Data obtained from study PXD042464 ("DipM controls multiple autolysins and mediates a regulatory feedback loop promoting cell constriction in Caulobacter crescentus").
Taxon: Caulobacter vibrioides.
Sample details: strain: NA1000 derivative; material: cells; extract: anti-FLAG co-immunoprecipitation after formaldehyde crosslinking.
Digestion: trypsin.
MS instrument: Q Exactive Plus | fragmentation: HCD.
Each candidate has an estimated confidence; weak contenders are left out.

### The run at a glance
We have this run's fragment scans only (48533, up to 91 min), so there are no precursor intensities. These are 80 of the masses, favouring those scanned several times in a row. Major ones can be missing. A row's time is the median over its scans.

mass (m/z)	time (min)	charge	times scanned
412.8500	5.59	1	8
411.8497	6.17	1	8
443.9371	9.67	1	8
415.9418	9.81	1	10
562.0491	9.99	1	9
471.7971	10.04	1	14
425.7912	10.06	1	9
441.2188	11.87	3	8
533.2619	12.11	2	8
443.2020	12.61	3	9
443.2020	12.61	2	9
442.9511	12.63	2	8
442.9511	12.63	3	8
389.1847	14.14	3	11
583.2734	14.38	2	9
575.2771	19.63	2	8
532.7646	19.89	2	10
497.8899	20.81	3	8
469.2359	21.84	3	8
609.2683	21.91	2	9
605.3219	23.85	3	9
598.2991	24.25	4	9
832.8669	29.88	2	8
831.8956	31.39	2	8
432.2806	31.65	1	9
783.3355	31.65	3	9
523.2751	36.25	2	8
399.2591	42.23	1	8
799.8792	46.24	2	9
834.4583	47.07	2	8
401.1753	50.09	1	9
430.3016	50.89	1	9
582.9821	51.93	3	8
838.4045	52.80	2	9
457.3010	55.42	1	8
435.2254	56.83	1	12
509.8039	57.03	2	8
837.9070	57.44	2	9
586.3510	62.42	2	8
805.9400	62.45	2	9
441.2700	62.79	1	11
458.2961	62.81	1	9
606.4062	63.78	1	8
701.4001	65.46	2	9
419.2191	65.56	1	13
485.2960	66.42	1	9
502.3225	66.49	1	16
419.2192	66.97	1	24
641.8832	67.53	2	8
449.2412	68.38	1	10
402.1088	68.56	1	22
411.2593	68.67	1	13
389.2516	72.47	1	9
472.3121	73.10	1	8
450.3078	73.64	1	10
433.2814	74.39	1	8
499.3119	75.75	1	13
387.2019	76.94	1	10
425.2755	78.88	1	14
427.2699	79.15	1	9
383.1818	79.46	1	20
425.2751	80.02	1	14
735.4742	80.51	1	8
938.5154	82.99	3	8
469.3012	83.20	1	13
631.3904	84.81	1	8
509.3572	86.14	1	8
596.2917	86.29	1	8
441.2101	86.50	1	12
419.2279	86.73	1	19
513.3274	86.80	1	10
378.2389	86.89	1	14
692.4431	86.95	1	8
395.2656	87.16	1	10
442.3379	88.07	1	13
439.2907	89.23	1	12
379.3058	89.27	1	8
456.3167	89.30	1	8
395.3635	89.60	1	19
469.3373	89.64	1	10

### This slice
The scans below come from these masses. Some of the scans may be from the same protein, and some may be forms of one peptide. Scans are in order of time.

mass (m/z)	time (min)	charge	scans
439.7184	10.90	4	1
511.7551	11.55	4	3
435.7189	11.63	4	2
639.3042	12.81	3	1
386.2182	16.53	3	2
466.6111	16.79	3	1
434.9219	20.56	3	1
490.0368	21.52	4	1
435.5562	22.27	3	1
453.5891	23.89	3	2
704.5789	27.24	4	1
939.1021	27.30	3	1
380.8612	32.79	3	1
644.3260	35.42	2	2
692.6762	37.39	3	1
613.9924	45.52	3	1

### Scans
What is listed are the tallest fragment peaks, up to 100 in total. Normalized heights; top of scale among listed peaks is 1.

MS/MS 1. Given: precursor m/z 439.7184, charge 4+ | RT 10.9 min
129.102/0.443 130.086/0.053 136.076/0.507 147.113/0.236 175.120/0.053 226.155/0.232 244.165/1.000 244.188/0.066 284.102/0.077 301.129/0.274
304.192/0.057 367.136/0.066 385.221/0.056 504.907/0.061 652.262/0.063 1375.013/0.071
Ion assignments:
y1: 147.113
y2: 244.165
b2: 301.129
b13+++: 504.907
y1-H2O: 129.102
y1-NH3: 130.086
y2-H2O: 226.155
internal HND: 367.136
Imm-Y: 136.076
Possible sequences:
1) YHKPTGLM[Oxidation]TTHNDPK (60%)
2) something unlisted (40%)
From: Pseudouridine synthase (CCNA_00230, A0A0H3C6A3), if the peptide is right

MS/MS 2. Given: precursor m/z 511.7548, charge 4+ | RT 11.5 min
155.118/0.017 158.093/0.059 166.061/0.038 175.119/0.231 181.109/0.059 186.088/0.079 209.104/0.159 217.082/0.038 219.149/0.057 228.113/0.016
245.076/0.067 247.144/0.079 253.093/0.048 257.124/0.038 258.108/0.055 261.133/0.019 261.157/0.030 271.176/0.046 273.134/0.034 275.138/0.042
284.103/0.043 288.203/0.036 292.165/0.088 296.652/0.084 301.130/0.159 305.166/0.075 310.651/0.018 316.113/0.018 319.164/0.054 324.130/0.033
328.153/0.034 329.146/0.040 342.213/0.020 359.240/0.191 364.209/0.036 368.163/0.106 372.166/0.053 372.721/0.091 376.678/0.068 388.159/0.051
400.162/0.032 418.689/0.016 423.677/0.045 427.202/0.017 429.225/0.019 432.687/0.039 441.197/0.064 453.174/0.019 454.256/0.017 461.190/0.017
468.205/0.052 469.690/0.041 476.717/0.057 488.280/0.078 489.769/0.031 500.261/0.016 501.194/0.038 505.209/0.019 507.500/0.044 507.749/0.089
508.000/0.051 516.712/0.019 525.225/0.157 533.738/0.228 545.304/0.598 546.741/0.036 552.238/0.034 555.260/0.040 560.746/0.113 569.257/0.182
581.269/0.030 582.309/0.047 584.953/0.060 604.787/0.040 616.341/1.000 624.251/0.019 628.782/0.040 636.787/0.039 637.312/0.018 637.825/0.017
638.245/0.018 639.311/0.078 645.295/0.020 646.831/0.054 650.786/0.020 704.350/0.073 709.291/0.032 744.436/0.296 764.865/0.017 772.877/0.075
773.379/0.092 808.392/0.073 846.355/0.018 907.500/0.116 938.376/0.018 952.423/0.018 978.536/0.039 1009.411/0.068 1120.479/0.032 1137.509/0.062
Ion assignments:
y1: 175.119
y2: 288.203
y3: 359.240
y4: 488.280
y5: 545.304
y6: 616.341
y7: 744.436
y7++: 372.721
y8: 907.500
y8++: 454.256
y9: 978.536
y9++: 489.769
y11++: 582.309
y12++: 646.831
y13++: 704.350
y14++: 772.877
y15++: 808.392
y16+++: 584.953
y17+++: 639.311
b2: 292.165
b3: 429.225
b4: 500.261
b5: 637.312
b5++: 319.164
b6++: 376.678
b7++: 441.197
b8: 952.423
b8++: 476.717
b9++: 533.738
b10: 1137.509
b10++: 569.257
b11++: 650.786
y1-NH3: 158.093
y2-NH3: 271.176
y3-NH3: 342.213
y7-NH3++: 364.209
y12-H2O++: 637.825
b2-NH3: 275.138
b5-NH3++: 310.651
b6-NH3++: 368.163
b7-NH3++: 432.687
b8-NH3++: 468.205
b9-NH3++: 525.225
b10-NH3: 1120.479
b10-NH3++: 560.746
precursor-NH3++++: 507.500
internal HA-CO: 181.109
internal AN: 186.088
internal HA: 209.104
internal DE-CO: 217.082
internal DE: 245.076
internal HD: 253.093
internal ANA: 257.124
internal AGE: 258.108
internal YH-CO: 273.134
internal YH: 301.130
internal DEA: 316.113
internal AHD: 324.130
internal AGEA: 329.146
internal YHA: 372.166
internal AHDE: 453.174
internal HAHD: 461.190
precursor-NH3++++ isotope: 507.749
precursor-NH3++++ 2nd isotope: 508.000
y14++ isotope: 773.379
Possible sequences:
1) KYHAHDEANAYKAGEAIR (99%)
From: Small ribosomal subunit protein uS17 (rpsQ, B8H4E3)

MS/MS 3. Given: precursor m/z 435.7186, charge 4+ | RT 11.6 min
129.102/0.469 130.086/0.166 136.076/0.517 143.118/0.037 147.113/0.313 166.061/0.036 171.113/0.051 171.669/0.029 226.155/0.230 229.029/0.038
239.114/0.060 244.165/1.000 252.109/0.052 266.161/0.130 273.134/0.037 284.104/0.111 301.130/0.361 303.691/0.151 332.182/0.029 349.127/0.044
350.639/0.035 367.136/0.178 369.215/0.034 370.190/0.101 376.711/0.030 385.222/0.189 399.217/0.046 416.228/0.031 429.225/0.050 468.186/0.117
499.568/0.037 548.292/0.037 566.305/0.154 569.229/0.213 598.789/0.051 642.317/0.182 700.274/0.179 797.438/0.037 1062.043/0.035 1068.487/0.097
Ion assignments:
y1: 147.113
y2: 244.165
b2: 301.130
b3: 429.225
b7: 797.438
b7++: 399.217
b13+++: 499.568
y1-H2O: 129.102
y1-NH3: 130.086
y2-H2O: 226.155
y11-H2O++: 598.789
a2: 273.134
internal GL-CO: 143.118
internal GL: 171.113
internal TH: 239.114
internal HN: 252.109
internal HK: 266.161
internal HND: 367.136
internal PTGL: 369.215
internal THND: 468.186
Imm-Y: 136.076
Possible sequences:
1) YHKPTGLMTTHNDPK (90%)
From: Pseudouridine synthase (CCNA_00230, A0A0H3C6A3)

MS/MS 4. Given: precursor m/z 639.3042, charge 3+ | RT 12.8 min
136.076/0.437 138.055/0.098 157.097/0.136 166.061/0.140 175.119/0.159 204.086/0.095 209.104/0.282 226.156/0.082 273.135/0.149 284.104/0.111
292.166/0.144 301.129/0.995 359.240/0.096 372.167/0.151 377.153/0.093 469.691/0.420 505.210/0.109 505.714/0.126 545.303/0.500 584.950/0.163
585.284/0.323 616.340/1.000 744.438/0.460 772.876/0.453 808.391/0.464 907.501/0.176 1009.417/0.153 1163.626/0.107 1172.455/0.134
Relative to scan 2, this peptide measures about 128.10 Da lighter. Recurring here: scan 2's y3, y5, y6, y7, y8, y14++, y15++ and y16+++. Moved by the same mass, divided by the ion's charge: scan 2's b3 to 301.129 (b2 here), b4 to 372.167 (b3 here), b7++ to 377.153 (b6++ here), b9++ to 469.691 (b8++ here), b10 to 1009.417 (b9 here).
Ion assignments:
y1: 175.119
y3: 359.240
y5: 545.303
y6: 616.340
y7: 744.438
y8: 907.501
y11: 1163.626
y14++: 772.876
y15++: 808.391
y16+++: 584.950
b2: 301.129
b3: 372.167
b6++: 377.153
b8++: 469.691
b9: 1009.417
b9++: 505.210
a2: 273.135
internal HA: 209.104
internal YK: 292.166
Imm-Y: 136.076
b9++ isotope: 505.714
y16+++ isotope: 585.284
Possible sequences:
1) YHAHDEANAYKAGEAIR (99%)
From: Small ribosomal subunit protein uS17 (rpsQ, B8H4E3)

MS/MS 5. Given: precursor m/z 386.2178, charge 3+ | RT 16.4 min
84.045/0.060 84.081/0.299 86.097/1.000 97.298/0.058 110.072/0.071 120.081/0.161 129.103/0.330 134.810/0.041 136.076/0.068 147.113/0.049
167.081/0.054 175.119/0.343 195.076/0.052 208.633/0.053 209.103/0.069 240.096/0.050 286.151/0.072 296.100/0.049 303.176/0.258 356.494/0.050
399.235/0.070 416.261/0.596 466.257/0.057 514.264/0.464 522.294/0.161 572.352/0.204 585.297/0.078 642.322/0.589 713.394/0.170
Ion assignments:
y1: 175.119
y2: 303.176
y3: 416.261
y3++: 208.633
y5: 572.352
b3: 399.235
b4: 514.264
b5: 585.297
b6: 642.322
y2-NH3: 286.151
Imm-E-H2O: 84.045
Imm-L/I: 86.097
Possible sequences:
1) RLEDAGVIQR (99%)
From: Lrp-family transcriptional regulator (CCNA_03281, A0A0H3CCW8)

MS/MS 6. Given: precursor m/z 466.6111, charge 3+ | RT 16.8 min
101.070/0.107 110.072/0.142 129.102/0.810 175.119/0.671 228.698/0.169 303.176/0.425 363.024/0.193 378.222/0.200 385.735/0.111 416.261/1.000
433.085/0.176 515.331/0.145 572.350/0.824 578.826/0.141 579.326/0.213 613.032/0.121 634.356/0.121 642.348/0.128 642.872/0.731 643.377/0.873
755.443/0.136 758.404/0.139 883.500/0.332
Relative to scan 5, the neutral mass is about 241.18 Da heavier. The peaks in common include that scan's y1, y2, y3 and y5. Moved by the same mass: scan 5's b4 to 755.443 (b6 here), b6 to 883.500 (b8 here).
Ion assignments:
y1: 175.119
y2: 303.176
y3: 416.261
y4: 515.331
y5: 572.350
y6: 643.377
y7: 758.404
y10++: 578.826
y11++: 642.872
b6: 755.443
b6++: 378.222
b8: 883.500
y11-NH3++: 634.356
Imm-Q: 101.070
Possible sequences:
1) IKRLEDAGVIQR (99%)
From: Lrp-family transcriptional regulator (CCNA_03281, A0A0H3CCW8)

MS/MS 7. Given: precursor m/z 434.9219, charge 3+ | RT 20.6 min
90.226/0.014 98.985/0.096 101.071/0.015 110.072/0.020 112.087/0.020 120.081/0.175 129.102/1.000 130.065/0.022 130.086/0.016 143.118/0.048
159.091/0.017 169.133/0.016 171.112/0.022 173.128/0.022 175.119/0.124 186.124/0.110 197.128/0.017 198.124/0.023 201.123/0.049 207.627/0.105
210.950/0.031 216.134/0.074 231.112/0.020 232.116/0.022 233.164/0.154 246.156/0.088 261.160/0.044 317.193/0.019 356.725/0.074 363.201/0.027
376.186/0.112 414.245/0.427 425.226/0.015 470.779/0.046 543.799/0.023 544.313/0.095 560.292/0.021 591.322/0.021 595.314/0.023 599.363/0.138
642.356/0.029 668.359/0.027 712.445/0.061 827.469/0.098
Ion assignments:
y1: 175.119
y2: 246.156
y3: 317.193
y4: 414.245
y4++: 207.627
y6: 599.363
y7: 712.445
y7++: 356.725
y8: 827.469
y9++: 470.779
y10++: 544.313
b2: 216.134
b3: 363.201
b5: 591.322
b2-H2O: 198.124
internal IG-CO: 143.118
internal IG: 171.112
internal GK: 186.124
internal FI-CO: 233.164
internal FI: 261.160
internal FID: 376.186
Imm-R-NH3: 112.087
Imm-F: 120.081
Possible sequences:
1) SKFIDIGKPAAR (99%)
From: Pseudouridine synthase (CCNA_00230, A0A0H3C6A3)

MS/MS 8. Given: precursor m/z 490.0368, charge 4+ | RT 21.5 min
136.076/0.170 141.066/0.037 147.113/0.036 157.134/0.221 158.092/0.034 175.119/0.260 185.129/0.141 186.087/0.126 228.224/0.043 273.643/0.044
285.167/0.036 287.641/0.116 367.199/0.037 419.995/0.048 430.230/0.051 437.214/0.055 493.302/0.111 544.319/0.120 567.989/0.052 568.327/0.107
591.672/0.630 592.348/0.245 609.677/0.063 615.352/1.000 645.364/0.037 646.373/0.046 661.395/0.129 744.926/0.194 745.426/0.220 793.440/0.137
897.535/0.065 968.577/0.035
Ion assignments:
y1: 175.119
y8++: 493.302
y13++: 744.926
y15+++: 567.989
y16+++: 591.672
y17+++: 615.352
b2: 185.129
y1-NH3: 158.092
y7-NH3: 897.535
y8-NH3: 968.577
b15-NH3++: 745.426
a2: 157.134
internal AGR: 285.167
internal PAPT: 367.199
Imm-Y: 136.076
Possible sequences:
1) LAAGRPAPTHAPRPLYLR (90%)
From: tRNA threonylcarbamoyl adenosine modification protein, YeaZ family (CCNA_00057, A0A0H3C4D9)

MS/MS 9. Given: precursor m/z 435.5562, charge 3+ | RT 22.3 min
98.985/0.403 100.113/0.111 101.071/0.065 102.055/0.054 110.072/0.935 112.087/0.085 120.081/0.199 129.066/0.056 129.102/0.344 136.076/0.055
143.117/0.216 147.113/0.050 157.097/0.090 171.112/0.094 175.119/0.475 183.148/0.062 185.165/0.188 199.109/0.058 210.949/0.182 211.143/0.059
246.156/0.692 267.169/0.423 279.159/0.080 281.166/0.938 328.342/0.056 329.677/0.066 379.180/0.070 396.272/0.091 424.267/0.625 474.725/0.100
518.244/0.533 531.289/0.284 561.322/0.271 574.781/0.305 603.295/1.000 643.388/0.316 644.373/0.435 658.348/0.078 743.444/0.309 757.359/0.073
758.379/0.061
Ion assignments:
y1: 175.119
y7++: 474.725
y8++: 518.244
y9++: 574.781
y10++: 603.295
b2: 157.097
y5-NH3: 757.359
y5-NH3++: 379.180
a2: 129.102
Imm-R-NH3: 112.087
Possible sequences:
1) VGLSSSPC[Carbamidomethyl]WRR (99%)
From: Lrp-family transcriptional regulator (CCNA_03281, A0A0H3CCW8)
Probably mixed in: RVPAHVLGLDAR/3 at m/z 435.26, with y2 246.156, b4 424.267, y5 531.289, b5 561.322, y6 644.373, y7 743.444

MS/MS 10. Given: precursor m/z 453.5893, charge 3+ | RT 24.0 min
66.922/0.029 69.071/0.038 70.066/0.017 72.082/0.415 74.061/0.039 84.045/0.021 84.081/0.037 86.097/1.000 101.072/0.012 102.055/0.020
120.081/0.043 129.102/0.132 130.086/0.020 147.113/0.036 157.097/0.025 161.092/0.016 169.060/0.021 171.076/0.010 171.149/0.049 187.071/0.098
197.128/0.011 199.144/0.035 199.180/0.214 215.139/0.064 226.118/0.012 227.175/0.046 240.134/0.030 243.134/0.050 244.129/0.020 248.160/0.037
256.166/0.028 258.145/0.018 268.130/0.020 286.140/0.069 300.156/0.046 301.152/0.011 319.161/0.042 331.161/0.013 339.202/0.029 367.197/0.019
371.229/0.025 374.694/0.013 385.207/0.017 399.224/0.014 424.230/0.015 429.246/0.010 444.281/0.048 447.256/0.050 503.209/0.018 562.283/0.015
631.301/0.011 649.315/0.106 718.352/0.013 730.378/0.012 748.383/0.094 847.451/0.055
Ion assignments:
y1: 147.113
y1++: 74.061
y3: 319.161
y4: 447.256
y5: 562.283
y6: 649.315
y7: 748.383
y7++: 374.694
y8: 847.451
y8++: 424.230
b2: 227.175
y1-H2O: 129.102
y1-NH3: 130.086
y2-H2O: 244.129
y3-H2O: 301.152
y4-H2O: 429.246
y6-H2O: 631.301
y7-H2O: 730.378
a2: 199.180
internal GV: 157.097
internal EG-H2O: 169.060
internal VV-CO: 171.149
internal EG: 187.071
internal VV: 199.144
internal LE-CO: 215.139
internal LE: 243.134
internal GVV: 256.166
internal EGV-H2O: 268.130
internal EGV: 286.140
internal LEG: 300.156
internal SDK: 331.161
internal EGVV: 385.207
internal LEGV: 399.224
Imm-V: 72.082
Imm-E-H2O: 84.045
Imm-K-NH3: 84.081
Imm-L/I: 86.097
Imm-E: 102.055
Possible sequences:
1) ILEGVVVSDKGDK (99%)
From: Small ribosomal subunit protein uS17 (rpsQ, B8H4E3)

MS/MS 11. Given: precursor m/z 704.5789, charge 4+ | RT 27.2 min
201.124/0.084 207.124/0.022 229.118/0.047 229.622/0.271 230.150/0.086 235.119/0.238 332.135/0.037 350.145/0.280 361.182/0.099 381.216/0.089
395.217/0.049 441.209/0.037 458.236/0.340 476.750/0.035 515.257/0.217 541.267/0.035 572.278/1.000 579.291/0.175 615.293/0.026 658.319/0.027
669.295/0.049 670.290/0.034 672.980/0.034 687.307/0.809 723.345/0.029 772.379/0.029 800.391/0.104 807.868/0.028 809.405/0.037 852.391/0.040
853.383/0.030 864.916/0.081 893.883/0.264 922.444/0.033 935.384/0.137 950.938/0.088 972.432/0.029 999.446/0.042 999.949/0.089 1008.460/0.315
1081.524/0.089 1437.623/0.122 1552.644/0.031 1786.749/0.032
Ion assignments:
y3: 361.182
y4: 458.236
y4++: 229.622
y5: 515.257
y6: 572.278
y7: 687.307
y8: 800.391
y10: 972.432
b2: 230.150
b5: 579.291
b7++: 395.217
b8++: 476.750
b9: 1081.524
b9++: 541.267
b11++: 658.319
b13++: 772.379
b15++: 864.916
b16++: 922.444
b16+++: 615.293
b17++: 950.938
b18++: 1008.460
y4-NH3: 441.209
y7-H2O: 669.295
y7-NH3: 670.290
b18-H2O++: 999.446
b18-NH3++: 999.949
internal LD-CO: 201.124
internal PH-CO: 207.124
internal LD: 229.118
internal PH: 235.119
internal PHD: 350.145
internal PHDPLY: 723.345
Possible sequences:
1) TKPHDPLYEPHLDGQDGDLDGGPGER (99%)
From: Pseudouridine synthase (CCNA_00230, A0A0H3C6A3)

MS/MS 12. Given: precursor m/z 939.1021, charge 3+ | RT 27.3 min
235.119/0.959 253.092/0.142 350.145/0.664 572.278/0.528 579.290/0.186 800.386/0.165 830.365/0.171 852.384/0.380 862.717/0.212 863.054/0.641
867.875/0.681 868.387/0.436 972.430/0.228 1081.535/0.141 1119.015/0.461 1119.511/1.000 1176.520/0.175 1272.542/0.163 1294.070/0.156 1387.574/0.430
Same neutral mass as scan 11, at another charge and at about the same time. Recurring here: scan 11's b5, b9, y6, y8 and y10.
Ion assignments:
y6: 572.278
y8: 800.386
y10: 972.430
y13: 1272.542
y14: 1387.574
y17++: 867.875
y21++: 1119.015
y22++: 1176.520
y23+++: 830.365
y24+++: 862.717
b5: 579.290
b9: 1081.535
internal PHD: 350.145
y24+++ isotope: 863.054
y21++ isotope: 1119.511
Possible sequences:
1) TKPHDPLYEPHLDGQDGDLDGGPGER (90%)
From: Pseudouridine synthase (CCNA_00230, A0A0H3C6A3)

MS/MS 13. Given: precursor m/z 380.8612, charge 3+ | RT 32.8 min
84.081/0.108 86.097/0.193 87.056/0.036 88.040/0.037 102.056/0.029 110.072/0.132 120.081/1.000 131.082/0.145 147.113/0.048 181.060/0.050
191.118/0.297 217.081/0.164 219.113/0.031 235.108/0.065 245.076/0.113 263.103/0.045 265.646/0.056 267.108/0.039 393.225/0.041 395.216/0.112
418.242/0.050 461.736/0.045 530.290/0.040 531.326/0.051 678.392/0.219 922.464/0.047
Ion assignments:
y1: 147.113
y3: 418.242
y4: 531.326
y5: 678.392
y7: 922.464
y7++: 461.736
b2: 219.113
y6-H2O++: 395.216
a2: 191.118
internal DE-CO: 217.081
internal FD-CO: 235.108
internal DE: 245.076
internal FD: 263.103
Imm-K-NH3: 84.081
Imm-L/I: 86.097
Imm-D: 88.040
Imm-E: 102.056
Imm-F: 120.081
Possible sequences:
1) AFDEFLRDK (99%)
From: Lrp-family transcriptional regulator (CCNA_03281, A0A0H3CCW8)

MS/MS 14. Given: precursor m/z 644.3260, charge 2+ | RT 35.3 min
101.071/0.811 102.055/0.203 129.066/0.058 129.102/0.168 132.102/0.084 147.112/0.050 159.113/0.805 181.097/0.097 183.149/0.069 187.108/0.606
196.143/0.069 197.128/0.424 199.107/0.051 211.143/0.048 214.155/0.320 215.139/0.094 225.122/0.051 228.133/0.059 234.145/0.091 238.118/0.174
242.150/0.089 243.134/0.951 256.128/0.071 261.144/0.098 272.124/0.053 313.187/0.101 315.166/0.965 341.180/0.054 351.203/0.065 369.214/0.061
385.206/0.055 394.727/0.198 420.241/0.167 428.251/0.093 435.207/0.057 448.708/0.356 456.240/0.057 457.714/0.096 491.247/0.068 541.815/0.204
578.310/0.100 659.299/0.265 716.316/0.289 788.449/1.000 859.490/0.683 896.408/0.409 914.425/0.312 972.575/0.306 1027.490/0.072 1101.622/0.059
Ion assignments:
y1: 132.102
y2: 261.144
b7: 659.299
b8: 716.316
b10: 914.425
b10++: 457.714
y2-H2O: 243.134
b10-H2O: 896.408
b10-H2O++: 448.708
internal GPT-H2O: 238.118
internal GPT: 256.128
internal GPTL: 369.214
Imm-E: 102.055
Possible sequences:
1) SGEKDAAGPTLEI (90%)
From: Single domain receiver protein CleC (cleC, A0A0H3CBT5)
Probably mixed in: SVQIAPLSASVSK/2 at m/z 643.87, with y1 147.112, b2 187.108, y2 234.145, b3 315.166, b4 428.251, y8 788.449, y9 859.490, y10 972.575

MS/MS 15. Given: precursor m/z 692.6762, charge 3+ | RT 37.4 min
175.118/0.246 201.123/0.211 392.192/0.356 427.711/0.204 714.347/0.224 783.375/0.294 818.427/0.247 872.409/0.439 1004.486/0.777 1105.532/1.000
Ion assignments:
y1: 175.118
y7: 818.427
y9: 1004.486
y10: 1105.532
b7: 714.347
b9: 872.409
b8-H2O: 783.375
b8-H2O++: 392.192
b9-H2O++: 427.711
internal VT: 201.123
Possible sequences:
1) RNDASAVSAVTGEGC[Carbamidomethyl]EALLR (90%)
From: GTPase HflX (hflX, A0A0H3C7H6)

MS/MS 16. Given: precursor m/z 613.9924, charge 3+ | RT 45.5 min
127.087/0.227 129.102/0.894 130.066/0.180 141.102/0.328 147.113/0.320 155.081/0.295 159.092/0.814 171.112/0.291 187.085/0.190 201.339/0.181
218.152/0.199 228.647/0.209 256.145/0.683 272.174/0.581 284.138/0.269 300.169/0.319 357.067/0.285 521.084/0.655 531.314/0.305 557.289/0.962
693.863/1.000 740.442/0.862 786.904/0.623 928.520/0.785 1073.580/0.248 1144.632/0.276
Ion assignments:
y1: 147.113
y2: 218.152
y5: 531.314
y10: 1073.580
y11: 1144.632
y14++: 693.863
y15++: 786.904
y16+++: 557.289
b2: 171.112
y1-H2O: 129.102
Imm-W: 159.092
Possible sequences:
1) LGPWGGQADDALKAELAK (90%)
From: Aminobenzoyl-glutamate transport protein (CCNA_00782, A0A0H3C6A0)

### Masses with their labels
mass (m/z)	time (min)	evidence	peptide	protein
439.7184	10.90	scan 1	YHKPTGLM[Oxidation]TTHNDPK (uncertain)	Pseudouridine synthase (A0A0H3C6A3), if the peptide is right
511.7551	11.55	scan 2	KYHAHDEANAYKAGEAIR	rpsQ
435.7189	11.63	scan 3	YHKPTGLMTTHNDPK	Pseudouridine synthase (A0A0H3C6A3)
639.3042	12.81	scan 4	YHAHDEANAYKAGEAIR	rpsQ
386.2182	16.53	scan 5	RLEDAGVIQR	Lrp-family transcriptional regulator (A0A0H3CCW8)
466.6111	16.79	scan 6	IKRLEDAGVIQR	Lrp-family transcriptional regulator (A0A0H3CCW8)
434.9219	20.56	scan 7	SKFIDIGKPAAR	Pseudouridine synthase (A0A0H3C6A3)
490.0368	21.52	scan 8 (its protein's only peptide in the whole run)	LAAGRPAPTHAPRPLYLR	tRNA threonylcarbamoyl adenosine modification protein, YeaZ family (A0A0H3C4D9) (rests on one peptide)
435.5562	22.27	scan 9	VGLSSSPC[Carbamidomethyl]WRR	Lrp-family transcriptional regulator (A0A0H3CCW8)
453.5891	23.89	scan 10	ILEGVVVSDKGDK	rpsQ
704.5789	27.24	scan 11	TKPHDPLYEPHLDGQDGDLDGGPGER	Pseudouridine synthase (A0A0H3C6A3)
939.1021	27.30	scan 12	TKPHDPLYEPHLDGQDGDLDGGPGER	Pseudouridine synthase (A0A0H3C6A3)
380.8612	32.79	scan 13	AFDEFLRDK	Lrp-family transcriptional regulator (A0A0H3CCW8)
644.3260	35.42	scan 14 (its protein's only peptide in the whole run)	SGEKDAAGPTLEI	cleC (rests on one peptide)
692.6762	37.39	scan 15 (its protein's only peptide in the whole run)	RNDASAVSAVTGEGC[Carbamidomethyl]EALLR	hflX (rests on one peptide)
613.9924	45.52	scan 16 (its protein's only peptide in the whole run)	LGPWGGQADDALKAELAK	Aminobenzoyl-glutamate transport protein (A0A0H3C6A0) (rests on one peptide)

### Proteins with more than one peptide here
- Scans 2, 4 and 10: 3 peptides of Small ribosomal subunit protein uS17 (rpsQ, B8H4E3). These scans cover residues 5-17 and 41-58 of its 79 residues.
- Scans 3, 7, 11 and 12: 3 peptides of Pseudouridine synthase (CCNA_00230, A0A0H3C6A3). These scans cover residues 2-27, 90-104 and 362-373 of its 412 residues. Scan 1 may belong here too.
- Scans 5, 6, 9 and 13: 4 peptides of Lrp-family transcriptional regulator (CCNA_03281, A0A0H3CCW8). These scans cover residues 31-53 and 119-127 of its 165 residues.